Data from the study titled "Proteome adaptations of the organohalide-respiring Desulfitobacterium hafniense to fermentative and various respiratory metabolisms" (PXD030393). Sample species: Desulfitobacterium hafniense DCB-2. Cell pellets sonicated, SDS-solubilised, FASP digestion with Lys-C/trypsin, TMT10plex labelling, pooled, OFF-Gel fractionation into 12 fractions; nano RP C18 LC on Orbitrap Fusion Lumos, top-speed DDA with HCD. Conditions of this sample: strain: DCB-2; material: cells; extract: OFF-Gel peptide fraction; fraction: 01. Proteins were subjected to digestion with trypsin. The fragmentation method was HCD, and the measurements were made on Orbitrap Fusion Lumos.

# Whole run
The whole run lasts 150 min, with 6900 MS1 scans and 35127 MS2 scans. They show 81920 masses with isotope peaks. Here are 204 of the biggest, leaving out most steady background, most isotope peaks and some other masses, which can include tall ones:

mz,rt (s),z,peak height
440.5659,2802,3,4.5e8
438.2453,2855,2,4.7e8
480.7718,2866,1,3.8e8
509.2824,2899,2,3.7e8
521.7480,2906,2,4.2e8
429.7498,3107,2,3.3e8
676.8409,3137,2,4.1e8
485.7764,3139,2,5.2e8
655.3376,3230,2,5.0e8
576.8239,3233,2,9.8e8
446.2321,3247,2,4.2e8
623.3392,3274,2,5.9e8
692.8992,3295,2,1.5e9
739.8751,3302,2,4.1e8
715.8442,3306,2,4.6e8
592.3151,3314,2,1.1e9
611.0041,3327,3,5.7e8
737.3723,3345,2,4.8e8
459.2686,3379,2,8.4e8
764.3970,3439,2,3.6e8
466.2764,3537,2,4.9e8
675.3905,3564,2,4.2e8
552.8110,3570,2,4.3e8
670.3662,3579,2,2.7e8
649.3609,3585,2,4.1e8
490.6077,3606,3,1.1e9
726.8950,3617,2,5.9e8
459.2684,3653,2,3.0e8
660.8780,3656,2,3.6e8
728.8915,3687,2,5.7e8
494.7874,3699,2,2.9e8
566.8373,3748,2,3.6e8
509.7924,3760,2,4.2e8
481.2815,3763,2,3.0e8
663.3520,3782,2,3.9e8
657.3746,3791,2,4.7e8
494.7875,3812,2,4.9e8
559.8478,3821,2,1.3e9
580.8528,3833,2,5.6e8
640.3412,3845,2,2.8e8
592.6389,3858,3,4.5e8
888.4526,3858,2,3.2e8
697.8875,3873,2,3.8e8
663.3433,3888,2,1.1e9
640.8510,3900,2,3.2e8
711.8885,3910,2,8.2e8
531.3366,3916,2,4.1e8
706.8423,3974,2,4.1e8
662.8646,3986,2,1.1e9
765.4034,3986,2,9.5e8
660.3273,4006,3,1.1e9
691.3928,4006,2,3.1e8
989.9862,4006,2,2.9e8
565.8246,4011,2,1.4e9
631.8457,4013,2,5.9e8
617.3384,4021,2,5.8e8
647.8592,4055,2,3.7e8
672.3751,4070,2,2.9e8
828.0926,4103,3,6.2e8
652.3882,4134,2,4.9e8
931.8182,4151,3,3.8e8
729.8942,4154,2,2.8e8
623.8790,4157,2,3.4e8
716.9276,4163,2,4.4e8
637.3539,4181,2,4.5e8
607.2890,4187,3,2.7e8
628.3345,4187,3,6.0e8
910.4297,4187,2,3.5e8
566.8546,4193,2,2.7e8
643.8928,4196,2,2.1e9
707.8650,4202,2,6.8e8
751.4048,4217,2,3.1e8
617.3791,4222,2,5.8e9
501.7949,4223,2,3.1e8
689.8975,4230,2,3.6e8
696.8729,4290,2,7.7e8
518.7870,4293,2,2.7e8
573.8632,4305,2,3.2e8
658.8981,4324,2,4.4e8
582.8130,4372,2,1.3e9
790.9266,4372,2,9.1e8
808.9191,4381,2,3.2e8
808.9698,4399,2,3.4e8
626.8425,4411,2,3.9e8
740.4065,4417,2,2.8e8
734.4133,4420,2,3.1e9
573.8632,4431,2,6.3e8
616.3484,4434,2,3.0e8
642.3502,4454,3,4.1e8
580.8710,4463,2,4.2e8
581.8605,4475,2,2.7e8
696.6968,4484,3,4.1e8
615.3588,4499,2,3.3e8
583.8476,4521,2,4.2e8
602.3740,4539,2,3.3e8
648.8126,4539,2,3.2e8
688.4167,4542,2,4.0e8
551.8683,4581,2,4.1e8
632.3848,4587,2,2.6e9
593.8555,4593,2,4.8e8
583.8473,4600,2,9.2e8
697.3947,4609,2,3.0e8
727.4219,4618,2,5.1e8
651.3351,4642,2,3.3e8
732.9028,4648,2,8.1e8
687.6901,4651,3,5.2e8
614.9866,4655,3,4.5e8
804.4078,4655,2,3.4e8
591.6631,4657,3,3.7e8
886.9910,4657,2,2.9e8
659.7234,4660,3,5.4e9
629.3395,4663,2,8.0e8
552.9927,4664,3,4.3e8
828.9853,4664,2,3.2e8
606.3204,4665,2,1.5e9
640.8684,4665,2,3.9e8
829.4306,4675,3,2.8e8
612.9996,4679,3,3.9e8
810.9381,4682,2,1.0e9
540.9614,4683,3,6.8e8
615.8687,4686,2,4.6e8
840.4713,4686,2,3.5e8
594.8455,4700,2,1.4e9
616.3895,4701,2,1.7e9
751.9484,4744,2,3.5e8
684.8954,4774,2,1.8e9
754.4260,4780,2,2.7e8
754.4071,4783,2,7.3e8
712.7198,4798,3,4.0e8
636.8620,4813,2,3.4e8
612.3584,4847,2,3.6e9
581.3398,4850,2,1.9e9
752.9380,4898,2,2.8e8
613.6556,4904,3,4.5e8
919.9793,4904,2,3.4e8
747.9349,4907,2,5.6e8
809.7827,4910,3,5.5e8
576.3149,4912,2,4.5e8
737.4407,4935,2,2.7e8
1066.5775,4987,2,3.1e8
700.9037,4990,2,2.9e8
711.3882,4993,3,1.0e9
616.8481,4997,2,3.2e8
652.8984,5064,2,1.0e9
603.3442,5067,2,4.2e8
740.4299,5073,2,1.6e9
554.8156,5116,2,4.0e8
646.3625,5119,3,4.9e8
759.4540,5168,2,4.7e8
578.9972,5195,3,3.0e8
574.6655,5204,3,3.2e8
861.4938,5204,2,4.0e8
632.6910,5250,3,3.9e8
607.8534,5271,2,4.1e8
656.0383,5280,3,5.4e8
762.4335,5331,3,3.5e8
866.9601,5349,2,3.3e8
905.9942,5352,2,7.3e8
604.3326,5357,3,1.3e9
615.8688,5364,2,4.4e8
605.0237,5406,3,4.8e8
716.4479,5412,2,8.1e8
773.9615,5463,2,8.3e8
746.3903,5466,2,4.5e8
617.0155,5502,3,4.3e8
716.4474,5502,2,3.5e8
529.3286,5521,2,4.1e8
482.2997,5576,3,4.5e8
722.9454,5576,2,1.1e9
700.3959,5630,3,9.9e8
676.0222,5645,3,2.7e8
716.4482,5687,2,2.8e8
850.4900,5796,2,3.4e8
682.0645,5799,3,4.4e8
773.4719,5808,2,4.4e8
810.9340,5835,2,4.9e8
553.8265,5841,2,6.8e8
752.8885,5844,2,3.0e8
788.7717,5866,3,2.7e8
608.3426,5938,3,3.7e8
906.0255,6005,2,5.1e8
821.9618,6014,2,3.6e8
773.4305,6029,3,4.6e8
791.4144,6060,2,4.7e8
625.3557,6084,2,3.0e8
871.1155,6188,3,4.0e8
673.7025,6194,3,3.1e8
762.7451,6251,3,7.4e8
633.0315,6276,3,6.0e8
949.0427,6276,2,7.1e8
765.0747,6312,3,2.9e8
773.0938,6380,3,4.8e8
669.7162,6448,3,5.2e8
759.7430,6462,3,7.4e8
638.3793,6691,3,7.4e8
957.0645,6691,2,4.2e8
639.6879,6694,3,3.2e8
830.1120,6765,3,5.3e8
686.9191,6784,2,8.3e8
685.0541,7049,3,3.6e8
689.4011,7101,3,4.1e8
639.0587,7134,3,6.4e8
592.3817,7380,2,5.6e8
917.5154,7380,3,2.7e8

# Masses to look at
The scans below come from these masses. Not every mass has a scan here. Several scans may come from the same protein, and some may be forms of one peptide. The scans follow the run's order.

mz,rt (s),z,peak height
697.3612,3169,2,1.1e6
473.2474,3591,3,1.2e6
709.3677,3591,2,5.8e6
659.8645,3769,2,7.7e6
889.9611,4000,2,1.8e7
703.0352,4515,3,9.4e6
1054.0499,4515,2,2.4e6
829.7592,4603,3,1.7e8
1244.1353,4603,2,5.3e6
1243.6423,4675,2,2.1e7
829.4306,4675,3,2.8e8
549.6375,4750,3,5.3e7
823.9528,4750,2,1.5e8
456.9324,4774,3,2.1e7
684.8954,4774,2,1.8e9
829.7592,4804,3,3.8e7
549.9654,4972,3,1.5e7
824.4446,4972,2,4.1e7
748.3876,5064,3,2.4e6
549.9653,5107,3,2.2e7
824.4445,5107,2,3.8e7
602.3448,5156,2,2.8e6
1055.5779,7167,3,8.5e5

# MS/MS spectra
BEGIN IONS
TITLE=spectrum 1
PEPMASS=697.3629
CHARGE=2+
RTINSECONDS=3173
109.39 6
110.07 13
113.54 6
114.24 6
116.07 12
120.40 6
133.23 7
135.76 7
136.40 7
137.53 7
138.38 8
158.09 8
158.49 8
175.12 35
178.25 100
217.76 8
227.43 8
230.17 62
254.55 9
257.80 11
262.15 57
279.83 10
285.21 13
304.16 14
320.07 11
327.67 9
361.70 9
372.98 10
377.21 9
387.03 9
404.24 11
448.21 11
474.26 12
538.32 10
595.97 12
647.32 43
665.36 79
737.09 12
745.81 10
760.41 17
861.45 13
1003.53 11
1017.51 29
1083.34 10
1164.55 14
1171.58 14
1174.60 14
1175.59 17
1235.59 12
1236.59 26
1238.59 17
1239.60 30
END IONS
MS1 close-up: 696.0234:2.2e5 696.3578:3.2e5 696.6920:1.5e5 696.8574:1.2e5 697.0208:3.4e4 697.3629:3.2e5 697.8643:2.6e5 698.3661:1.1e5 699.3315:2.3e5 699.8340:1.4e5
Assignments:
mz,ion
230.17,tag ion
262.15,y2+
647.32,b4+
175.12,y1+
760.41,b5+
861.45,b6+
404.24,b2+
1003.53,b8+
158.09,y1-NH3+
Call: (tmt)-SSENLTAAESR, very high
Protein: Flagellin (Dhaf_4189, B8FTV4)

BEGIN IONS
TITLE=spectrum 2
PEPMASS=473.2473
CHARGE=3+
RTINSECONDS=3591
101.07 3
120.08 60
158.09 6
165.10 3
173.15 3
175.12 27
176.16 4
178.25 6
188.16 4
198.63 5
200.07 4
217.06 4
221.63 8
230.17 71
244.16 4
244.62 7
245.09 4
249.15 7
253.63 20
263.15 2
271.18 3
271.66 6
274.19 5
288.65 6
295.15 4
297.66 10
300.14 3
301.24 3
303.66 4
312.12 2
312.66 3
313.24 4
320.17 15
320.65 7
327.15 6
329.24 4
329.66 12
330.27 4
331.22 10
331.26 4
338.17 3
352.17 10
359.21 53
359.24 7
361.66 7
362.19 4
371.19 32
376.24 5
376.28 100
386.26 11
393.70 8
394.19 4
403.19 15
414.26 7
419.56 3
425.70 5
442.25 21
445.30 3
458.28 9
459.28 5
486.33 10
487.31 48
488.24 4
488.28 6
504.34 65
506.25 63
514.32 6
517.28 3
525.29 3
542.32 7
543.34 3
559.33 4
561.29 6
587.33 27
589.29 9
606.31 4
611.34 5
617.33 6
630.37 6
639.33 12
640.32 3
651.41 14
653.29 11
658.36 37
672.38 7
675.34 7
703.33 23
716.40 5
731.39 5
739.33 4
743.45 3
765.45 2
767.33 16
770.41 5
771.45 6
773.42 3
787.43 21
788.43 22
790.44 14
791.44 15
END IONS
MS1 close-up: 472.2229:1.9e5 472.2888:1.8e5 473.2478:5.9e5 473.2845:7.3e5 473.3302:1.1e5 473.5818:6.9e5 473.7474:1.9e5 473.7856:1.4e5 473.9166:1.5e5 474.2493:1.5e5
Assignments:
mz,ion
376.28,y1+
230.17,tag ion
504.34,y2+
506.25,b2+
120.08,imm F
359.21,b1+
487.31,y2-NH3+
703.33,b4-CH4SO+
442.25,b2-CH4SO+
767.33,b4+
651.41,y3+
653.29,b3+
331.22,a1+
486.33,y2-H2O+
589.29,b3-CH4SO+
244.16,y2-NH3++
488.24,b2-H2O+
739.33,a4+
101.07,imm Q
765.45,y4+
Call: (tmt)-EM(ox)M(ox)NFQK(tmt), very high
Protein: Flagellin (Dhaf_4189, B8FTV4)

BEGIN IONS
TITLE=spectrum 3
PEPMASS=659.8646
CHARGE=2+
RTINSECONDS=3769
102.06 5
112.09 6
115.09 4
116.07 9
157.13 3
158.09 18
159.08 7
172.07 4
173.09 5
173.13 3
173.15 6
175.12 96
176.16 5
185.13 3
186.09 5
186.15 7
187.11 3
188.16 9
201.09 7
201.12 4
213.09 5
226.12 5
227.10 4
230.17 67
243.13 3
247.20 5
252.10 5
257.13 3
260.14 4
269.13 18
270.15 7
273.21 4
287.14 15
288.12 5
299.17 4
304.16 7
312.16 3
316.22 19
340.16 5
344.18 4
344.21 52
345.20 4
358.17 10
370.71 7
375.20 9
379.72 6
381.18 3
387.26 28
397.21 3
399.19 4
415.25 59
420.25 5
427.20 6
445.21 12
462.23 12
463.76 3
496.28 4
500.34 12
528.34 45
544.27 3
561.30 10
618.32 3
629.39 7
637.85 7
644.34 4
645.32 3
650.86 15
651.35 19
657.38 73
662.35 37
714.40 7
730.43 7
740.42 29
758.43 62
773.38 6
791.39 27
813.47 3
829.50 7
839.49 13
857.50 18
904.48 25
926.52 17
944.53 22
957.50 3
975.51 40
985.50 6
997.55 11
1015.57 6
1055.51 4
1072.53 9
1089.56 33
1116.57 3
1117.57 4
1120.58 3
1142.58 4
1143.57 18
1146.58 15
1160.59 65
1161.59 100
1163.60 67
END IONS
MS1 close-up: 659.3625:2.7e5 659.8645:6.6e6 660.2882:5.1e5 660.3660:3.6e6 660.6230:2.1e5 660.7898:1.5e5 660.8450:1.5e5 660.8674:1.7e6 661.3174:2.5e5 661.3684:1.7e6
Assignments:
mz,ion
175.12,y1+
657.38,b4+
230.17,tag ion
758.43,b5+
415.25,b2+
344.21,b1+
528.34,b3+
975.51,y9+
662.35,y6+
740.42,b5-H2O+
387.26,a2+
791.39,y7+
904.48,y8+
944.53,b7+
651.35,precursor-NH3++
316.22,a1+
857.50,b6+
158.09,y1-NH3+
926.52,b7-H2O+
287.14,y2-NH3+
650.86,precursor-H2O++
839.49,b6-H2O+
500.34,a3+
445.21,y4-NH3+
462.23,y4+
997.55,b8-H2O+
358.17,y3-NH3+
561.30,y5+
375.20,y3+
829.50,a6+
159.08,internal SA
629.39,a4+
730.43,a5+
304.16,y2+
201.09,internal AE
773.38,y7-H2O+
1015.57,b8+
112.09,imm R-NH3
102.06,imm E
288.12,internal SAE
173.09,internal AE-CO
644.34,y6-H2O+
201.12,internal TV
344.18,internal IET
185.13,internal AI
173.13,internal TV-CO
957.50,y9-H2O+
157.13,internal AI-CO
544.27,y5-NH3+
243.13,internal IE
645.32,y6-NH3+
187.11,internal VS
Call: (tmt)-NAIETVSAER, very high
Protein: Flagellin (Dhaf_4189, B8FTV4)

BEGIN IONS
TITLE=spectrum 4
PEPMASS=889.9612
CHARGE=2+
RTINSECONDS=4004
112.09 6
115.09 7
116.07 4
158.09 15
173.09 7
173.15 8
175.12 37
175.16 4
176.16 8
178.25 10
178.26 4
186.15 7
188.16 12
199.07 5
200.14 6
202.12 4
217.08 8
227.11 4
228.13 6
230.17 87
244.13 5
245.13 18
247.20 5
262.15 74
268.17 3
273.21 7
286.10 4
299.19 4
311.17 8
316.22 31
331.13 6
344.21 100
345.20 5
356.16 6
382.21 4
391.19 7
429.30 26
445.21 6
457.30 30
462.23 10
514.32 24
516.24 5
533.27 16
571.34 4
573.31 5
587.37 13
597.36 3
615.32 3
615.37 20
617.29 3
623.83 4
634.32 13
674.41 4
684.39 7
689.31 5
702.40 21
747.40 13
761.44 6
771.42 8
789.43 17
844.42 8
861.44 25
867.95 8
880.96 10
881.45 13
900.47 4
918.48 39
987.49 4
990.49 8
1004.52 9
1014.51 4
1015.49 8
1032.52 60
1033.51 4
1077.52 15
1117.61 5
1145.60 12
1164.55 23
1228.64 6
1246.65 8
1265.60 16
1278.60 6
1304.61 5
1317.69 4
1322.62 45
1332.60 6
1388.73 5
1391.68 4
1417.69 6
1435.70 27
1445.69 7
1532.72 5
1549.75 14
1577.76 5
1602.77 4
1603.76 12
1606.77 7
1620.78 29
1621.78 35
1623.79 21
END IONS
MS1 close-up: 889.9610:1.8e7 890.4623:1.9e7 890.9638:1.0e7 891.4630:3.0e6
Against scan 1, this peptide measures about 385.20 Da heavier. Shared peaks include that scan's y1+ and y2+. Shifted by that mass: scan 1's b2+ to 789.43 (b6+ here), b4+ to 1032.52 (b8+ here), b5+ to 1145.60 (b9+ here), b6+ to 1246.65 (b10+ here), b8+ to 1388.73 (b12+ here).
Assignments:
mz,ion
344.21,b1+
230.17,tag ion
262.15,y2+
1032.52,b8+
1322.62,y13+
918.48,b7+
175.12,y1+
316.22,a1+
457.30,b2+
1435.70,y14+
429.30,a2+
861.44,y8+
514.32,b3+
1164.55,y11+
702.40,b5+
615.37,b4+
245.13,y2-NH3+
789.43,b6+
1265.60,y12+
533.27,y5+
1077.52,y10+
158.09,y1-NH3+
881.45,precursor-NH3++
634.32,y6+
587.37,a4+
747.40,y7+
1145.60,b9+
462.23,y4+
880.96,precursor-H2O++
1004.52,a8+
1246.65,b10+
990.49,y9+
771.42,b6-H2O+
1015.49,b8-NH3+
844.42,y8-NH3+
217.08,internal SE
173.09,internal TA
391.19,y3+
684.39,b5-H2O+
761.44,a6+
228.13,internal NL
1417.69,y14-H2O+
331.13,internal SEN
445.21,y4-NH3+
1228.64,b10-H2O+
200.14,internal NL-CO
112.09,imm R-NH3
244.13,internal TAA
1304.61,y13-H2O+
1388.73,b12+
516.24,y5-NH3+
1117.61,a9+
199.07,internal SE-H2O
1014.51,b8-H2O+
900.47,b7-H2O+
674.41,a5+
1317.69,b11+
617.29,y6-NH3+
597.36,b4-H2O+
Call: (tmt)-NLGTSSENLTAAESR, very high
Protein: Flagellin (Dhaf_4189, B8FTV4)

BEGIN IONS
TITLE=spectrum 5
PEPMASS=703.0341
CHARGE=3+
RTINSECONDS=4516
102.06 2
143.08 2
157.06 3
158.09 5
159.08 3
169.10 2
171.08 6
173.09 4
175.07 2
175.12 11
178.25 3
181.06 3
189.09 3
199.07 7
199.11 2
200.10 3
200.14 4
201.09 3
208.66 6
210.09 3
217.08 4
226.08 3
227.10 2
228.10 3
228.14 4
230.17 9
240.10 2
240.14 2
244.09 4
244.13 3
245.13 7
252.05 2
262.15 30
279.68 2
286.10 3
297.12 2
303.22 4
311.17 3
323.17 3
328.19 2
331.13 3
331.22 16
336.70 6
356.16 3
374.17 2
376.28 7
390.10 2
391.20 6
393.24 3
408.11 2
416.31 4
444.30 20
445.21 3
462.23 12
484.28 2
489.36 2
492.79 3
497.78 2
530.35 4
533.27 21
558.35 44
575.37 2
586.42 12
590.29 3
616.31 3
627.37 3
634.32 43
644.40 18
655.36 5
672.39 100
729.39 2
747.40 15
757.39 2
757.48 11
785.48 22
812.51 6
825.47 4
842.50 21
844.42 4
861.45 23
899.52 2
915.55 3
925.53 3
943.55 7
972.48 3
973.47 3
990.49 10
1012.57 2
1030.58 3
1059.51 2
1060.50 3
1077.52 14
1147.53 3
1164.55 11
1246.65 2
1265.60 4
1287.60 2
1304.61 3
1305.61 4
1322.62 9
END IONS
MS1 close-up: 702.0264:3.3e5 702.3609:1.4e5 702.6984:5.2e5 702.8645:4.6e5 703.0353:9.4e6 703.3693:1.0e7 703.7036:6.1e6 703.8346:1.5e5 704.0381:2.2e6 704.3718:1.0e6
Against scan 4, this peptide measures about 328.17 Da heavier. Recurring here: that scan's y6+, y7+, y8+, y9+, y10+, y11+, y12+ and y13+. Moved by the same mass: that scan's b1+ to 672.39 (b4+ here), b2+ to 785.48 (b5+ here), b3+ to 842.50 (b6+ here), b4+ to 943.55 (b7+ here), b5+ to 1030.58 (b8+ here).
Assignments:
mz,ion
672.39,b4+
558.35,b3+
634.32,y6+
262.15,y2+
861.45,y8+
785.48,b5+
842.50,b6+
533.27,y5+
444.30,b2+
644.40,a4+
331.22,b1+
747.40,y7+
1077.52,y10+
462.23,y4+
175.12,y1+
757.48,a5+
1164.55,y11+
990.49,y9+
1322.62,y13+
230.17,tag ion
943.55,b7+
199.07,internal SE-H2O
245.13,y2-NH3+
391.20,y3+
171.08,internal TS-H2O
655.36,b4-NH3+
158.09,y1-NH3+
200.14,internal IN-CO
217.08,internal SE
844.42,y8-NH3+
1305.61,y13-NH3+
228.14,internal IN
416.31,a2+
173.09,internal TA
530.35,a3+
1265.60,y12+
244.09,internal EN
825.47,b6-NH3+
303.22,a1+
973.47,y9-NH3+
915.55,a7+
1304.61,y13-H2O+
244.13,internal TAA
189.09,internal TS
1060.50,y10-NH3+
925.53,b7-H2O+
331.13,internal SEN
1030.58,b8+
157.06,internal SS-H2O
201.09,internal AE
159.08,internal GT
616.31,y6-H2O+
1147.53,y11-NH3+
972.48,y9-H2O+
445.21,y4-NH3+
226.08,internal EN-H2O
1012.57,b8-H2O+
374.17,y3-NH3+
1246.65,b10+
729.39,y7-H2O+
143.08,internal AA
102.06,imm E
1059.51,y10-H2O+
175.07,internal SS
Call: (tmt)-TINNLGTSSENLTAAESR, very high
Protein: Flagellin (Dhaf_4189, B8FTV4)

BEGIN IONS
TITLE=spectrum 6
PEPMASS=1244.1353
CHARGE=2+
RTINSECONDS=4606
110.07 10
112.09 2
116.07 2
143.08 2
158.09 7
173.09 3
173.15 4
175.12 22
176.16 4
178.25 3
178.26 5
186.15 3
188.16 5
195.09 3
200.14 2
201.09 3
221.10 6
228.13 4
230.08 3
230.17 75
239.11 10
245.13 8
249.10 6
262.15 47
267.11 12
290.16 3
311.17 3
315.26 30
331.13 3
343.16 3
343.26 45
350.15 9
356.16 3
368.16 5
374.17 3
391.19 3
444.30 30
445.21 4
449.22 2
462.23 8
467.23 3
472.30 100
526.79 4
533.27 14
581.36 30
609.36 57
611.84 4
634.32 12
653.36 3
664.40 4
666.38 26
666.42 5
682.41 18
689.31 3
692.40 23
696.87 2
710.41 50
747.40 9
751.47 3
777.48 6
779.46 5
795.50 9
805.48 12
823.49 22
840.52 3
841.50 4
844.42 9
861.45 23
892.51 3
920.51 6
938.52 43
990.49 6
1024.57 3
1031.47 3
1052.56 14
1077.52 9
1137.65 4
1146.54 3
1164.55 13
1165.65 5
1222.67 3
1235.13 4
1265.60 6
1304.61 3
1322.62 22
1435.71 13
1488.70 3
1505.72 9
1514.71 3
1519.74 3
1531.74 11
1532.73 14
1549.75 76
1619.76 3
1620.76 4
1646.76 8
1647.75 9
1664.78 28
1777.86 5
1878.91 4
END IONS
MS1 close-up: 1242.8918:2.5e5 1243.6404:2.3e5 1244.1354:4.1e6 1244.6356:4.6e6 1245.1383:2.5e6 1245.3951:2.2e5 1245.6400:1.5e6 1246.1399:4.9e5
Compared with scan 5, this peptide measures about 380.18 Da heavier. Recurring here: scan 5's y6+, y7+, y8+, y9+, y10+, y11+, y12+ and y13+. Shifted by that mass: scan 5's b3+ to 938.52 (b6+ here), b4+ to 1052.56 (b7+ here), b5+ to 1165.65 (b8+ here), b6+ to 1222.67 (b9+ here).
Assignments:
mz,ion
472.30,b2+
1549.75,y15+
230.17,tag ion
609.36,b3+
710.41,b4+
262.15,y2+
343.26,b1+
938.52,b6+
581.36,a3+
444.30,a2+
315.26,a1+
1664.78,y16+
861.45,y8+
692.40,b4-H2O+
823.49,b5+
175.12,y1+
1322.62,y13+
682.41,a4+
1532.73,y15-NH3+
1052.56,b7+
533.27,y5+
1435.71,y14+
1164.55,y11+
267.11,internal EH
805.48,b5-H2O+
634.32,y6+
1531.74,y15-H2O+
110.07,imm H
239.11,internal HT
747.40,y7+
1077.52,y10+
844.42,y8-NH3+
795.50,a5+
350.15,internal EHT-H2O
1647.75,y16-NH3+
462.23,y4+
245.13,y2-NH3+
1646.76,y16-H2O+
158.09,y1-NH3+
249.10,internal EH-H2O
920.51,b6-H2O+
1265.60,y12+
221.10,internal HT-H2O
990.49,y9+
1777.86,y17+
368.16,internal EHT
1165.65,b8+
1137.65,a8+
1235.13,precursor-H2O++
228.13,internal NL
1878.91,y18+
445.21,y4-NH3+
391.19,y3+
230.08,internal N(deam)N
1024.57,a7+
173.09,internal TA
1304.61,y13-H2O+
653.36,b10-H2O++
201.09,internal AE
343.16,internal IN(deam)N
331.13,internal SEN
1222.67,b9+
1146.54,y11-H2O+
467.23,internal HTIN(deam)
374.17,y3-NH3+
696.87,b11-H2O++
200.14,internal NL-CO
112.09,imm R-NH3
143.08,internal AA
Call: (tmt)-LEHTIN(deam)NLGTSSENLTAAESR, very high
Protein: Flagellin (Dhaf_4189, B8FTV4)

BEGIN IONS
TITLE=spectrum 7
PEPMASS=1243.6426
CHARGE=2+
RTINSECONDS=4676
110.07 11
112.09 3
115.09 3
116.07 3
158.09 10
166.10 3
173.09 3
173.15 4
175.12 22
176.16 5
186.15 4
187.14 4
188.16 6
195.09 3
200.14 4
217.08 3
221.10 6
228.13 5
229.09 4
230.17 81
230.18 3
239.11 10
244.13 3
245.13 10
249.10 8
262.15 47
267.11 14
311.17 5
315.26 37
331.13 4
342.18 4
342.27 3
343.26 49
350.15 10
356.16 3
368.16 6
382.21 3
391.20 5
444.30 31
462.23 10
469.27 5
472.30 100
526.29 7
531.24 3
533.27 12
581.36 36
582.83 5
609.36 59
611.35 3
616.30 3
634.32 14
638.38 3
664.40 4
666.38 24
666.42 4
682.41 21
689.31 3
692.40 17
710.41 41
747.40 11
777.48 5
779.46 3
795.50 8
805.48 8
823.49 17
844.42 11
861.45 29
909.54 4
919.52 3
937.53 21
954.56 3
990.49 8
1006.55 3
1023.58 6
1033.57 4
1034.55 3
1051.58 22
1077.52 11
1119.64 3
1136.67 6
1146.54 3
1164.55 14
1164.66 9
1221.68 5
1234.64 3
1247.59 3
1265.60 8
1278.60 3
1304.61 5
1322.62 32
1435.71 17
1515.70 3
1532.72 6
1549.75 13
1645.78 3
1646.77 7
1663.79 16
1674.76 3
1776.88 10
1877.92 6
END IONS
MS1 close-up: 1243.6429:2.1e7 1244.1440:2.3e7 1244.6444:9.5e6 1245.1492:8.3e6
Against scan 6, this peptide measures about 0.99 Da lighter. The peaks in common include that scan's y8+, y9+, y10+, y11+, y12+, y13+, y14+ and y15+. Shifted by that mass: scan 6's b6+ to 937.53, b7+ to 1051.58, b8+ to 1164.66, b9+ to 1221.68, y16+ to 1663.79.
Assignments:
mz,ion
472.30,b2+
230.17,tag ion
609.36,b3+
343.26,b1+
262.15,y2+
710.41,b4+
315.26,a1+
581.36,a3+
1322.62,y13+
444.30,a2+
861.45,y8+
1051.58,b7+
175.12,y1+
682.41,a4+
937.53,b6+
823.49,b5+
692.40,b4-H2O+
1435.71,y14+
1663.79,y16+
1164.55,y11+
267.11,internal EH
634.32,y6+
1549.75,y15+
533.27,y5+
110.07,imm H
844.42,y8-NH3+
747.40,y7+
1077.52,y10+
239.11,internal HT
245.13,y2-NH3+
1776.88,y17+
350.15,internal EHT-H2O
158.09,y1-NH3+
462.23,y4+
1164.66,b8+
1265.60,y12+
795.50,a5+
990.49,y9+
805.48,b5-H2O+
249.10,internal EH-H2O
1646.77,y16-NH3+
221.10,internal HT-H2O
1532.72,y15-NH3+
1023.58,a7+
1877.92,y18+
368.16,internal EHT
1136.67,a8+
391.20,y3+
1221.68,b9+
228.13,internal IN
1304.61,y13-H2O+
342.18,internal INN
229.09,internal NN
200.14,internal IN-CO
1033.57,b7-H2O+
331.13,internal SEN
909.54,a6+
112.09,imm R-NH3
919.52,b6-H2O+
1645.78,y16-H2O+
1234.64,precursor-H2O++
1034.55,b7-NH3+
217.08,internal SE
616.30,y6-H2O+
1146.54,y11-H2O+
244.13,internal TAA
173.09,internal TA
1247.59,y12-H2O+
Call: (tmt)-LEHTINNLGTSSENLTAAESR, very high
Protein: Flagellin (Dhaf_4189, B8FTV4)

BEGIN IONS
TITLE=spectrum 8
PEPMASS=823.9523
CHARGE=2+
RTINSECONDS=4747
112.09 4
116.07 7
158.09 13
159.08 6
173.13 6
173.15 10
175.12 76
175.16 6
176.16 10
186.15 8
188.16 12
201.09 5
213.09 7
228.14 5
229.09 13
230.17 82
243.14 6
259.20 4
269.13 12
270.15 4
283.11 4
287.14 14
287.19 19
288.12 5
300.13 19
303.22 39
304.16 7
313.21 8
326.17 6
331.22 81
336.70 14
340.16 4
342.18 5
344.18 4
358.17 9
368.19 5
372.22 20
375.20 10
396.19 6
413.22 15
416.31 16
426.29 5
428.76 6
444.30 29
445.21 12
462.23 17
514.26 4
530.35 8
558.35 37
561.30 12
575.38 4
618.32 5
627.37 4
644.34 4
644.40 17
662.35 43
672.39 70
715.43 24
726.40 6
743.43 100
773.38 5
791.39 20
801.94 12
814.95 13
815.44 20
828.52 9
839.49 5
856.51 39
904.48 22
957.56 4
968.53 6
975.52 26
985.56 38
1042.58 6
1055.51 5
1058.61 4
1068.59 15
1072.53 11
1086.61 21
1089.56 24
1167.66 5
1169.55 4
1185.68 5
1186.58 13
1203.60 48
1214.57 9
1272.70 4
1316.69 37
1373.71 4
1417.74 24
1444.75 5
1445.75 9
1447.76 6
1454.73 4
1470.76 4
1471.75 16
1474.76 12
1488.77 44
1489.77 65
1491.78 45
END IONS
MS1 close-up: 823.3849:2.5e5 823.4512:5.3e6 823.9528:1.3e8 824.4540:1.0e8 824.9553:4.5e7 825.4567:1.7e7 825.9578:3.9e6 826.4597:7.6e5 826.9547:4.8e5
Relative to scan 3, the neutral mass is about 328.18 Da heavier. Shared peaks include that scan's y2+, y3+, y4+, y5+, y6+, y7+, y8+ and y9+. Shifted by that mass: that scan's b1+ to 672.39 (b4+ here), b2+ to 743.43 (b5+ here), b3+ to 856.51 (b6+ here), b4+ to 985.56 (b7+ here), b5+ to 1086.61 (b8+ here).
Assignments:
mz,ion
743.43,b5+
230.17,tag ion
331.22,b1+
175.12,y1+
672.39,b4+
1203.60,y11+
662.35,y6+
856.51,b6+
303.22,a1+
985.56,b7+
1316.69,y12+
558.35,b3+
444.30,b2+
975.52,y9+
715.43,a5+
1089.56,y10+
904.48,y8+
1086.61,b8+
791.39,y7+
815.44,precursor-NH3++
300.13,internal NNA
462.23,y4+
644.40,a4+
416.31,a2+
1068.59,b8-H2O+
413.22,internal INNA
287.14,y2-NH3+
1186.58,y11-NH3+
158.09,y1-NH3+
814.95,precursor-H2O++
229.09,internal NN
561.30,y5+
445.21,y4-NH3+
1072.53,y10-NH3+
375.20,y3+
828.52,a6+
358.17,y3-NH3+
530.35,a3+
304.16,y2+
726.40,b5-NH3+
159.08,internal SA
968.53,b7-NH3+
326.17,internal IET-H2O
243.14,internal IE
1167.66,b9-H2O+
228.14,internal IN
288.12,internal SAE
839.49,b6-NH3+
342.18,internal INN
1185.68,b9+
201.09,internal AE
426.29,b2-H2O+
773.38,y7-H2O+
957.56,a7+
112.09,imm R-NH3
1272.70,b10+
1058.61,a8+
344.18,internal IET
644.34,y6-H2O+
Call: (tmt)-TINNAIETVSAER, very high
Protein: Flagellin (Dhaf_4189, B8FTV4)

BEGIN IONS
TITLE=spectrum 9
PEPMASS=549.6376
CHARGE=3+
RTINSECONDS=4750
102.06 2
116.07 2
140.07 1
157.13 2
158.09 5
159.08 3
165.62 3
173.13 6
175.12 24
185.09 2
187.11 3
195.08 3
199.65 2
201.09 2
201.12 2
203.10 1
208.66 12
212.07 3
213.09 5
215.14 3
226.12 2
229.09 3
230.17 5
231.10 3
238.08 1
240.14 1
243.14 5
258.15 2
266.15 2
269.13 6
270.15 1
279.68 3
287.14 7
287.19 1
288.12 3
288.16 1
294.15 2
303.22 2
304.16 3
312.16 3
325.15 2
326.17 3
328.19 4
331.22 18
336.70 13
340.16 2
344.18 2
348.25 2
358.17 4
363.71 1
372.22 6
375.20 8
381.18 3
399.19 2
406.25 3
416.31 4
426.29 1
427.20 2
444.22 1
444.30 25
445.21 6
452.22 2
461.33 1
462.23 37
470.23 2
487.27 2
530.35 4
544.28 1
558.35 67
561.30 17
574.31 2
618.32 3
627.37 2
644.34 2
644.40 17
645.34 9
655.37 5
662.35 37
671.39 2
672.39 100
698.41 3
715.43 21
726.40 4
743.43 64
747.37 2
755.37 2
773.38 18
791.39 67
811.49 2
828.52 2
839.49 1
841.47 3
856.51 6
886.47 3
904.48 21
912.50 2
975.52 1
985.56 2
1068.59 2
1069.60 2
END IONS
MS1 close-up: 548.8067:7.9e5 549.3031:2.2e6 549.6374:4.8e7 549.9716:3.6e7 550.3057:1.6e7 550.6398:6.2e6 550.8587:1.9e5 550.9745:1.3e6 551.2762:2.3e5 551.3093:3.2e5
The same neutral mass as scan 8, in a different charge state and at about the same time. Recurring here: that scan's y2+, y3+, y4+, y5+, y6+, y7+, y8+ and y9+.
Assignments:
mz,ion
672.39,b4+
558.35,b3+
791.39,y7+
743.43,b5+
662.35,y6+
462.23,y4+
444.30,b2+
175.12,y1+
904.48,y8+
715.43,a5+
773.38,y7-H2O+
331.22,b1+
561.30,y5+
644.40,a4+
375.20,y3+
287.14,y2-NH3+
445.21,y4-NH3+
856.51,b6+
173.13,internal TV-CO
158.09,y1-NH3+
655.37,b4-NH3+
213.09,internal ET-H2O
243.14,internal IE
230.17,tag ion
358.17,y3-NH3+
416.31,a2+
726.40,b5-NH3+
530.35,a3+
886.47,y8-H2O+
215.14,internal IE-CO
304.16,y2+
159.08,internal SA
288.12,internal SAE
229.09,internal NN
231.10,internal ET
187.11,internal VS
326.17,internal IET-H2O
644.34,y6-H2O+
201.09,internal AE
201.12,internal TV
303.22,a1+
102.06,imm E
985.56,b7+
344.18,internal IET
1069.60,b8-H2O+ 13C
1068.59,b8-H2O+
258.15,internal VSA
828.52,a6+
839.49,b6-NH3+
426.29,b2-H2O+
203.10,internal ET-CO
975.52,y9+
544.28,y5-NH3+
270.15,internal TVS-H2O
444.22,y4-H2O+
240.14,internal VSA-H2O
288.16,internal TVS
Call: (tmt)-TINNAIETVSAER, very high
Protein: Flagellin (Dhaf_4189, B8FTV4)

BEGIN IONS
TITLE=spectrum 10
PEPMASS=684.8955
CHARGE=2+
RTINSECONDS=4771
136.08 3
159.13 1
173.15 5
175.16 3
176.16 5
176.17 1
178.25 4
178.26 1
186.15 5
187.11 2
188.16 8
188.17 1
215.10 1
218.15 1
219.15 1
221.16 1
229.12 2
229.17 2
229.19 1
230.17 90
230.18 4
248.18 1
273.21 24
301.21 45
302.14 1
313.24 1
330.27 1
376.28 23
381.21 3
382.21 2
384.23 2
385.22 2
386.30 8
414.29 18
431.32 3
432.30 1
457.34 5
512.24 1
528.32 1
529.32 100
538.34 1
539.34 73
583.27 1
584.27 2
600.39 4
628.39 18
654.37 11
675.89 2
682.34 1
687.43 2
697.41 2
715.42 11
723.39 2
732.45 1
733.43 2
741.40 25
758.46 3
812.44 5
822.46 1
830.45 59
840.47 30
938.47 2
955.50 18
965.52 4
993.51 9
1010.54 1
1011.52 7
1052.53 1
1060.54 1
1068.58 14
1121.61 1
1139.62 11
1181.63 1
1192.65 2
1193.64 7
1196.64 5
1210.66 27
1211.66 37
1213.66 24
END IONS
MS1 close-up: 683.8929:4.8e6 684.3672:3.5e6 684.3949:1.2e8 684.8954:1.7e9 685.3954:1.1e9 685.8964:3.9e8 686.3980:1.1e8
Assignments:
mz,ion
529.32,b3+
230.17,tag ion
539.34,y2+
830.45,b6+
301.21,b1+
840.47,y5+
741.40,y4+
273.21,a1+
376.28,y1+
414.29,b2+
628.39,b4+
955.50,y6+
1068.58,y7+
715.42,b5+
654.37,y3+
993.51,b7+
386.30,a2+
812.44,b6-H2O+
600.39,a4+
965.52,a7+
136.08,imm Y
229.12,internal LD
687.43,a5+
675.89,precursor-H2O++
938.47,y6-NH3+
187.11,internal VS
723.39,y4-H2O+
697.41,b5-H2O+
302.14,internal DVS
215.10,internal DV
822.46,y5-H2O+
Call: (tmt)-ALDVSDYK(tmt), very high
Protein: Flagellin (Dhaf_4189, B8FTV4)

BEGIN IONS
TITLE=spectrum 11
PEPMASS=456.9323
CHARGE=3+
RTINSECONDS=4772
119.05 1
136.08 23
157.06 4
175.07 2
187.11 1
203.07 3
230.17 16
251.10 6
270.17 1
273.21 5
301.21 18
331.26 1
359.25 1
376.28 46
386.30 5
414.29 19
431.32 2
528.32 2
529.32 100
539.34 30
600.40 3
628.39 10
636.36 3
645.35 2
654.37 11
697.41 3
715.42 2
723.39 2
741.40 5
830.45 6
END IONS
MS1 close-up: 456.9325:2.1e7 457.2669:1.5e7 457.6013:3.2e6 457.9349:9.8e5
Same neutral mass as scan 10, in a different charge state and at about the same time. Shared peaks include scan 10's b3+, b4+, b5+, b6+, y1+, y2+, y3+ and y4+.
Assignments:
mz,ion
529.32,b3+
376.28,y1+
539.34,y2+
136.08,imm Y
414.29,b2+
301.21,b1+
230.17,tag ion
654.37,y3+
628.39,b4+
830.45,b6+
386.30,a2+
741.40,y4+
273.21,a1+
697.41,b5-H2O+
636.36,y3-H2O+
600.40,a4+
203.07,internal SD
715.42,b5+
175.07,internal SD-CO
723.39,y4-H2O+
187.11,internal VS
270.17,y2++
359.25,y1-NH3+
Call: (tmt)-ALDVSDYK(tmt), very high
Protein: Flagellin (Dhaf_4189, B8FTV4)

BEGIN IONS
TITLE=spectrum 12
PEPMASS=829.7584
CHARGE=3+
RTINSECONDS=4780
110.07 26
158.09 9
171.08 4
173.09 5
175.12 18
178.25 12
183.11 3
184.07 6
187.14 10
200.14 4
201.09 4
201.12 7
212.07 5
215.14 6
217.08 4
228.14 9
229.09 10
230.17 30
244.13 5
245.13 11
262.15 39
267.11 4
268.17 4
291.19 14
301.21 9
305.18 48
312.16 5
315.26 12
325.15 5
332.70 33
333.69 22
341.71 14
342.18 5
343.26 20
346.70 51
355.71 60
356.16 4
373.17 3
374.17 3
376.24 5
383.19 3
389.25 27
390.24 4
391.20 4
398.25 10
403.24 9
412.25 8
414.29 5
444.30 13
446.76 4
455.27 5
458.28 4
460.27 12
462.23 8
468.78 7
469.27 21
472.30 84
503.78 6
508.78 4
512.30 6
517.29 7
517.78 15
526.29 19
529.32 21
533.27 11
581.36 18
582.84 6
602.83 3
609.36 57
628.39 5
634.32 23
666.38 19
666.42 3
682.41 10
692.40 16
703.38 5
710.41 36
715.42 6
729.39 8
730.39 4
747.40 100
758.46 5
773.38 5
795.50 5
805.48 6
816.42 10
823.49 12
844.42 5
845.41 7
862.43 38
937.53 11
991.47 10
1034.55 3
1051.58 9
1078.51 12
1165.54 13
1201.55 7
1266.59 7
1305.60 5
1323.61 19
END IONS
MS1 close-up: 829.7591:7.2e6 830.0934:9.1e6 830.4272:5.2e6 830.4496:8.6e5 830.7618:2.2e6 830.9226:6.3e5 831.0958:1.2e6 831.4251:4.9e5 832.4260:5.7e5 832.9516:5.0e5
Same neutral mass as scan 6, in a different charge state, but 3 min later. A modification may sit on another residue here, which would move the fragments between the two sites. The peaks in common include scan 6's b5+, y1+, y2+, y3+, y4+, y5+, y6+ and y7+.
Assignments:
mz,ion
747.40,y7+
472.30,b2+
355.71,b4++
609.36,b3+
346.70,b4-H2O++
305.18,b3++
262.15,y2+
862.43,y8+
710.41,b4+
230.17,tag ion
110.07,imm H
634.32,y6+
469.27,b6++
343.26,b1+
1323.61,y13+
526.29,b7++
581.36,a3+
175.12,y1+
692.40,b4-H2O+
517.78,b7-NH3++
1165.54,y11+
444.30,a2+
823.49,b5+
1078.51,y10+
460.27,b6-H2O++
315.26,a1+
245.13,y2-NH3+
937.53,b6+
533.27,y5+
229.09,internal NN
187.14,internal TI-CO
682.41,a4+
991.47,y9+
158.09,y1-NH3+
1051.58,b7+
403.24,b5-H2O++
228.14,internal IN
462.23,y4+
412.25,b5++
729.39,y7-H2O+
845.41,y8-NH3+
1266.59,y12+
517.29,b7-H2O++
215.14,internal TI
805.48,b5-H2O+
582.84,b8++
173.09,internal TA
342.18,internal INN
795.50,a5+
844.42,y8-H2O+
244.13,internal TAA
1305.60,y13-H2O+
200.14,internal IN-CO
391.20,y3+
201.09,internal AE
217.08,internal SE
267.11,internal EH
1034.55,b7-NH3+
373.17,internal TAAE
602.83,b9-NH3++
374.17,y3-NH3+
Call: (tmt)-LEHTINNLGTSSEN(deam)LTAAESR, very high
Protein: Flagellin (Dhaf_4189, B8FTV4)

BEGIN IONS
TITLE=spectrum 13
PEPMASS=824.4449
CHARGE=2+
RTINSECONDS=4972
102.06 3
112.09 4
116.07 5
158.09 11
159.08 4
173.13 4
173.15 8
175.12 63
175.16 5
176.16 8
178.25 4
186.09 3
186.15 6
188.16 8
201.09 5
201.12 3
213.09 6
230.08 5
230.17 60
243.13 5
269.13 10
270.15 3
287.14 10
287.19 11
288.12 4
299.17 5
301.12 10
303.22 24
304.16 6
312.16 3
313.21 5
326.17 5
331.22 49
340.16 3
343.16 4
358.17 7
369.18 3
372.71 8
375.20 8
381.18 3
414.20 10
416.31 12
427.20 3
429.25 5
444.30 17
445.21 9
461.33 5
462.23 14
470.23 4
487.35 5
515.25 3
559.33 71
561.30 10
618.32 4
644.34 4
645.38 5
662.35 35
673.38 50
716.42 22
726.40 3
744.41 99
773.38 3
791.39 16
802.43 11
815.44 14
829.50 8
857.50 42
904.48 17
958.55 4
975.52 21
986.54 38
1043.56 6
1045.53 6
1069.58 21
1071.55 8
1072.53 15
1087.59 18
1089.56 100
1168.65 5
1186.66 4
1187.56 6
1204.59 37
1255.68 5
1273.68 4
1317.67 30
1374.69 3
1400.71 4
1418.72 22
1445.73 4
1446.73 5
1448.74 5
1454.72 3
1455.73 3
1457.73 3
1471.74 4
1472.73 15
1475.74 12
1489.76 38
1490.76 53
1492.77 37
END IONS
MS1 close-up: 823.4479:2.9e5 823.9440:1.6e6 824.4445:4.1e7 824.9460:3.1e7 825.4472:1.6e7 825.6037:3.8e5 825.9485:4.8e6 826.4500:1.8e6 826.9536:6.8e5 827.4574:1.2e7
Compared with scan 9, this peptide measures about 0.98 Da heavier. The peaks in common include scan 9's y2+, y3+, y4+, y5+, y6+, y7+, y8+ and y9+. Shifted by that mass: that scan's b3+ to 559.33, b4+ to 673.38, b5+ to 744.41, b6+ to 857.50, b7+ to 986.54.
Assignments:
mz,ion
1089.56,y10+
744.41,b5+
559.33,b3+
175.12,y1+
230.17,tag ion
673.38,b4+
331.22,b1+
857.50,b6+
986.54,b7+
1204.59,y11+
662.35,y6+
1317.67,y12+
303.22,a1+
716.42,a5+
975.52,y9+
1069.58,b8-H2O+
1087.59,b8+
904.48,y8+
444.30,b2+
791.39,y7+
1072.53,y10-NH3+
462.23,y4+
815.44,precursor-H2O++
416.31,a2+
158.09,y1-NH3+
287.14,y2-NH3+
414.20,internal IN(deam)NA
301.12,internal N(deam)NA
561.30,y5+
445.21,y4-NH3+
1071.55,y10-H2O+
829.50,a6+
375.20,y3+
358.17,y3-NH3+
304.16,y2+
1187.56,y11-NH3+
299.17,internal NAI
1168.65,b9-H2O+
230.08,internal N(deam)N
645.38,a4+
243.13,internal IE
201.09,internal AE
1255.68,b10-H2O+
159.08,internal SA
958.55,a7+
288.12,internal SAE
112.09,imm R-NH3
1186.66,b9+
644.34,y6-H2O+
343.16,internal IN(deam)N
173.13,internal TV-CO
1273.68,b10+
102.06,imm E
773.38,y7-H2O+
201.12,internal TV
726.40,b5-H2O+
186.09,internal NA
Call: (tmt)-TIN(deam)NAIETVSAER, very high
Protein: Flagellin (Dhaf_4189, B8FTV4)

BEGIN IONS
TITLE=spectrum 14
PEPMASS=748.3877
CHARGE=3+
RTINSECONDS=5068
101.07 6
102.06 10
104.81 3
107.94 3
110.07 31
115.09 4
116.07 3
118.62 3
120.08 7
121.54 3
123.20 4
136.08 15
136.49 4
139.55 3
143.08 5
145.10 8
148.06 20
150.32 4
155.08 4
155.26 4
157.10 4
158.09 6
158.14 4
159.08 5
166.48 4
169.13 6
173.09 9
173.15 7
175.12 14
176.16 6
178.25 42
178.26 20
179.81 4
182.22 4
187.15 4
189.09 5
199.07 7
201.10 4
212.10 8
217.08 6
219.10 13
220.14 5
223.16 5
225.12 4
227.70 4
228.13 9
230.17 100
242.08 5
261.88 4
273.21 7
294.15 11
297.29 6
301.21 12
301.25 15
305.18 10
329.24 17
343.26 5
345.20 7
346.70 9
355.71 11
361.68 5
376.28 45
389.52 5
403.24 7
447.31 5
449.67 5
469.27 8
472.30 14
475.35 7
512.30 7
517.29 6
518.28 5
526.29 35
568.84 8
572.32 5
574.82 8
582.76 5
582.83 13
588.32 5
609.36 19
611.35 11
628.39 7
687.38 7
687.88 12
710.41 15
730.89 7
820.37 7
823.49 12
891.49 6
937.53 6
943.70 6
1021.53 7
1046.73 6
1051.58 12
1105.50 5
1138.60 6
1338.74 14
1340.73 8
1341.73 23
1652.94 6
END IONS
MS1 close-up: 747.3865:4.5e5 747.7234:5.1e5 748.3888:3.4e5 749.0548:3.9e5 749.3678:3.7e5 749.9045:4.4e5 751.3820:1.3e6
Relative to scan 7, this peptide measures about 243.13 Da lighter. Shared peaks include scan 7's b1+, b2+, b3+, b4+, b5+, b6+ and b7+. Moved by the same mass: that scan's y3+ to 148.06 (y1+ here), y4+ to 219.10 (y2+ here).
Assignments:
mz,ion
230.17,tag ion
526.29,b7++
110.07,imm H
148.06,y1+
609.36,b3+
710.41,b4+
472.30,b2+
219.10,y2+
582.83,b8++
1051.58,b7+
823.49,b5+
611.35,b9++
355.71,b4++
102.06,imm E
305.18,b3++
346.70,b4-H2O++
469.27,b6++
403.24,b5-H2O++
517.29,b7-H2O++
937.53,b6+
343.26,b1+
Call: (tmt)-LEHTINNLGTSSENLTAAE, very high
Protein: Flagellin (Dhaf_4189, B8FTV4)

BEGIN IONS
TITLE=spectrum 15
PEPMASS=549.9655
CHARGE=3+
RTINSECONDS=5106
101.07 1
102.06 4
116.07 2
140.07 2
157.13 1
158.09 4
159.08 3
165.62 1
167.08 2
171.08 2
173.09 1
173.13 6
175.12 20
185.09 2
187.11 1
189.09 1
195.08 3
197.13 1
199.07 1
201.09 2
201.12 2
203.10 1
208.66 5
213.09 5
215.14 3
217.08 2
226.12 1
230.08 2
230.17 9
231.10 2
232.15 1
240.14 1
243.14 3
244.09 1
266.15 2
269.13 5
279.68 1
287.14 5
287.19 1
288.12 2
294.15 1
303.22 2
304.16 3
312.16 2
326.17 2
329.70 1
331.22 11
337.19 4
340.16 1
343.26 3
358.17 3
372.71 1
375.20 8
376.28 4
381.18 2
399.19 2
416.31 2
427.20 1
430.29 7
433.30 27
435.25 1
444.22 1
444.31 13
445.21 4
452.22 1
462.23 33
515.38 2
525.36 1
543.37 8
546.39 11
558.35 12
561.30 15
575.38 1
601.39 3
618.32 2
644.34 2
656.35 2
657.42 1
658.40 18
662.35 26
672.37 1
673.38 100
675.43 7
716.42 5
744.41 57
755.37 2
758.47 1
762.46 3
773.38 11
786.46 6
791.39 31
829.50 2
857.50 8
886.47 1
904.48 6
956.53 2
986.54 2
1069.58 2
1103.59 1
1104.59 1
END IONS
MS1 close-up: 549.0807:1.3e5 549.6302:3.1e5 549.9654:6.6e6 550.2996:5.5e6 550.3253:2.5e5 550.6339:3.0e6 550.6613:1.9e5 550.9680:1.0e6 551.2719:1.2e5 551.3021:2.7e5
Same neutral mass as scan 13, at another charge, but 2 min later. A modification may sit on another residue here, which would move the fragments between the two sites. Recurring here: that scan's y1+, y2+, y3+, y4+, y5+, y6+, y7+ and y8+.
Assignments:
mz,ion
673.38,b4+
744.41,b5+
462.23,y4+
791.39,y7+
662.35,y6+
175.12,y1+
561.30,y5+
444.31,b2+
558.35,b3+
773.38,y7-H2O+
331.22,b1+
230.17,tag ion
857.50,b6+
375.20,y3+
173.13,internal TV-CO
904.48,y8+
287.14,y2-NH3+
213.09,internal ET-H2O
716.42,a5+
445.21,y4-NH3+
102.06,imm E
158.09,y1-NH3+
358.17,y3-NH3+
243.14,internal IE
215.14,internal IE-CO
304.16,y2+
159.08,internal SA
230.08,internal NN(deam)
288.12,internal SAE
986.54,b7+
201.12,internal TV
829.50,a6+
656.35,b4-NH3+
416.31,a2+
231.10,internal ET
201.09,internal AE
1069.58,b8-H2O+
303.22,a1+
644.34,y6-H2O+
886.47,y8-H2O+
203.10,internal ET-CO
444.22,y4-H2O+
173.09,internal AE-CO
187.11,internal VS
Call: (tmt)-TINN(deam)AIETVSAER, very high
Protein: Flagellin (Dhaf_4189, B8FTV4)

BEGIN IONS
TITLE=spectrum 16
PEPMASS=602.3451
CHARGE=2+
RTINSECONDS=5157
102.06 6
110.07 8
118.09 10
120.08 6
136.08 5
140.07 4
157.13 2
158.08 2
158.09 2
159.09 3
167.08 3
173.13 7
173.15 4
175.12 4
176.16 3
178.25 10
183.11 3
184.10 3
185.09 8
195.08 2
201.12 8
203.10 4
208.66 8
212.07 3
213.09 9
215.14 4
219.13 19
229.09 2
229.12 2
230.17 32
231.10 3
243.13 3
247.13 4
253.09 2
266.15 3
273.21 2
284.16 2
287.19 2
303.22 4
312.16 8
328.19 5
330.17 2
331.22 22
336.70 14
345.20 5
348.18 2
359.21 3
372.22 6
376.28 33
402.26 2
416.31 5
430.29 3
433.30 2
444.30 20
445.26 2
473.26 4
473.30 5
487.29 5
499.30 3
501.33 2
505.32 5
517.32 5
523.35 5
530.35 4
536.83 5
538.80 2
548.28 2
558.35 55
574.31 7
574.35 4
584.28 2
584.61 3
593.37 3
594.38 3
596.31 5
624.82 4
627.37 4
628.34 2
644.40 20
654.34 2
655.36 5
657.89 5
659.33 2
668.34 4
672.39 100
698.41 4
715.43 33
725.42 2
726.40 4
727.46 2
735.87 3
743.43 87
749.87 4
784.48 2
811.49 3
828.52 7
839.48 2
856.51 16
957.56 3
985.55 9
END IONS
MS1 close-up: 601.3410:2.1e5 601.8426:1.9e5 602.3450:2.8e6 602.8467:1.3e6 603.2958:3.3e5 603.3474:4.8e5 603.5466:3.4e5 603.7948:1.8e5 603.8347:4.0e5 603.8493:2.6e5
Compared with scan 8, the neutral mass is about 443.21 Da lighter. The peaks in common include scan 8's b1+, b2+, b3+, b4+, b5+, b6+ and b7+. Shifted by that mass: scan 8's y5+ to 118.09 (y1+ here), y6+ to 219.13 (y2+ here), y7+ to 348.18 (y3+ here).
Assignments:
mz,ion
672.39,b4+
743.43,b5+
558.35,b3+
715.43,a5+
230.17,tag ion
331.22,b1+
644.40,a4+
444.30,b2+
219.13,y2+
856.51,b6+
118.09,y1+
985.55,b7+
213.09,internal ET-H2O
201.12,y2-H2O+
828.52,a6+
102.06,imm E
416.31,a2+
655.36,b4-NH3+
726.40,b5-NH3+
203.10,internal ET-CO
303.22,a1+
215.14,internal IE-CO
530.35,a3+
231.10,internal ET
243.13,internal IE
957.56,a7+
330.17,y3-H2O+
725.42,b5-H2O+
348.18,y3+
839.48,b6-NH3+
229.09,internal NN
Call: (tmt)-TINNAIETV, very high
Protein: Flagellin (Dhaf_4189, B8FTV4)

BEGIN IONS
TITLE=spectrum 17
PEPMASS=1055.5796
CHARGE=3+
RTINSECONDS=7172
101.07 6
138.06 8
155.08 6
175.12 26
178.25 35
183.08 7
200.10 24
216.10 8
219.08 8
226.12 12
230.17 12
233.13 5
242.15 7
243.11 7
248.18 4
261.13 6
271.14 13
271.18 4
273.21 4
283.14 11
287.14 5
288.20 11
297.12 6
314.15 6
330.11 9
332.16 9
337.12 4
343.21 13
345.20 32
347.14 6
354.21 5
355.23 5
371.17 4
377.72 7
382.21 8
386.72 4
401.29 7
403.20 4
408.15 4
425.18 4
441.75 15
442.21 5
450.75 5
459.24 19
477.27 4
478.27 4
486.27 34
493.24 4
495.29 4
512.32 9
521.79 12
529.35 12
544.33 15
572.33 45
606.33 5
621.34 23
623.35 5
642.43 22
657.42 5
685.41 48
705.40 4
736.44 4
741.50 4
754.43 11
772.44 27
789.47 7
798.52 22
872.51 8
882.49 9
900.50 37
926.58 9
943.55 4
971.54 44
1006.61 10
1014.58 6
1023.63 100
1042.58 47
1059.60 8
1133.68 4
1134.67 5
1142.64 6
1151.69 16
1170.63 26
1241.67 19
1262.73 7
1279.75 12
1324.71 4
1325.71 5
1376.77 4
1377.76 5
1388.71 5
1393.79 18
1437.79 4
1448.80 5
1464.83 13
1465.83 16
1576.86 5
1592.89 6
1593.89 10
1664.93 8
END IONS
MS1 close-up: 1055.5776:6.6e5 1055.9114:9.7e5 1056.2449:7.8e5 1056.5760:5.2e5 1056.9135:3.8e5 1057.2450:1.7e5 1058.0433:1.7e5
Assignments:
mz,ion
1023.63,y9+
685.41,b4+
1042.58,b8+
572.33,b3+
971.54,b7+
900.50,b6+
345.20,b1+
772.44,b5+
175.12,y1+
1170.63,b9+
200.10,internal QA
798.52,y7+
642.43,y5+
1241.67,b10+
459.24,b2+
1393.79,y12+
1465.83,y13+ 13C
1151.69,y10+
544.33,a3+
1464.83,y13+
271.14,internal QAA
230.17,tag ion
226.12,internal QP
529.35,y4+
1279.75,y11+
754.43,b5-H2O+
288.20,y2+
283.14,internal PQG
1006.61,y9-NH3+
1593.89,y14+ 13C
882.49,b6-H2O+
332.16,internal AM(ox)L
926.58,y8+
512.32,y9++
382.21,internal PQGV
872.51,a6+
219.08,internal AM(ox)
216.10,internal SQ
242.15,internal LQ
401.29,y3+
243.11,internal NQ
1262.73,y11-NH3+
314.15,internal QAN
347.14,internal QAM(ox)
101.07,imm Q
1014.58,a8+
1592.89,y14+
1142.64,a9+
261.13,internal M(ox)L
1134.67,y10-NH3+
623.35,internal PQGVLQ
287.14,internal SQA
355.23,internal LQL
233.13,internal M(ox)L-CO
657.42,a4+
1388.71,b11+
1377.76,y12-NH3+ 13C
1325.71,b11-CH4SO+ 13C
442.21,internal QANQ
1324.71,b11-CH4SO+
403.20,internal AM(ox)LA
943.55,a7+
371.17,internal NQQ
1376.77,y12-NH3+
741.50,y6+
1437.79,b12-CH4SO+
495.29,internal PQGVL
271.18,y2-NH3+
Call: (tmt)-N(deam)NILSQAAQAM(ox)LAQANQQPQGVLQLLR, high
Protein: Flagellin (Dhaf_4189, B8FTV4)

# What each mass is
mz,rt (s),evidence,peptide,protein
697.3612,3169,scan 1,(tmt)-SSENLTAAESR,Flagellin (B8FTV4)
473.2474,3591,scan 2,(tmt)-EM(ox)M(ox)NFQK(tmt),Flagellin (B8FTV4)
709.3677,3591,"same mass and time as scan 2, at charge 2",(tmt)-EM(ox)M(ox)NFQK(tmt),Flagellin (B8FTV4)
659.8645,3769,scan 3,(tmt)-NAIETVSAER,Flagellin (B8FTV4)
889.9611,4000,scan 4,(tmt)-NLGTSSENLTAAESR,Flagellin (B8FTV4)
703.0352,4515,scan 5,(tmt)-TINNLGTSSENLTAAESR,Flagellin (B8FTV4)
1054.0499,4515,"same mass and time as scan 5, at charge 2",(tmt)-TINNLGTSSENLTAAESR,Flagellin (B8FTV4)
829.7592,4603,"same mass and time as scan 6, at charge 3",(tmt)-LEHTIN(deam)NLGTSSENLTAAESR,Flagellin (B8FTV4)
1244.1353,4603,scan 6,(tmt)-LEHTIN(deam)NLGTSSENLTAAESR,Flagellin (B8FTV4)
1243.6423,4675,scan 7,(tmt)-LEHTINNLGTSSENLTAAESR,Flagellin (B8FTV4)
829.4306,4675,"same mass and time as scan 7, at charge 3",(tmt)-LEHTINNLGTSSENLTAAESR,Flagellin (B8FTV4)
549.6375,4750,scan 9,(tmt)-TINNAIETVSAER,Flagellin (B8FTV4)
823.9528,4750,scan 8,(tmt)-TINNAIETVSAER,Flagellin (B8FTV4)
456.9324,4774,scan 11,(tmt)-ALDVSDYK(tmt),Flagellin (B8FTV4)
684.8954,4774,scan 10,(tmt)-ALDVSDYK(tmt),Flagellin (B8FTV4)
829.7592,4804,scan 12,(tmt)-LEHTINNLGTSSEN(deam)LTAAESR,Flagellin (B8FTV4)
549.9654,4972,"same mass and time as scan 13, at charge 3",(tmt)-TIN(deam)NAIETVSAER,Flagellin (B8FTV4)
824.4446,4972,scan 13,(tmt)-TIN(deam)NAIETVSAER,Flagellin (B8FTV4)
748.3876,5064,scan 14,(tmt)-LEHTINNLGTSSENLTAAE,Flagellin (B8FTV4)
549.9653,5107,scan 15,(tmt)-TINN(deam)AIETVSAER,Flagellin (B8FTV4)
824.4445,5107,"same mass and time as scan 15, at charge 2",(tmt)-TINN(deam)AIETVSAER,Flagellin (B8FTV4)
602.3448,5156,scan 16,(tmt)-TINNAIETV,Flagellin (B8FTV4)
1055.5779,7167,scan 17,(tmt)-N(deam)NILSQAAQAM(ox)LAQANQQPQGVLQLLR,Flagellin (B8FTV4)

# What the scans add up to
- Scans 1, 2, 3, 4, 5, 6, 7, 8, 9, 10, 11, 12, 13, 14, 15, 16 and 17: 11 peptides of Flagellin (Dhaf_4189, B8FTV4). These scans cover residues 286-293, 301-313, 323-343 and 352-385 of its 385 residues.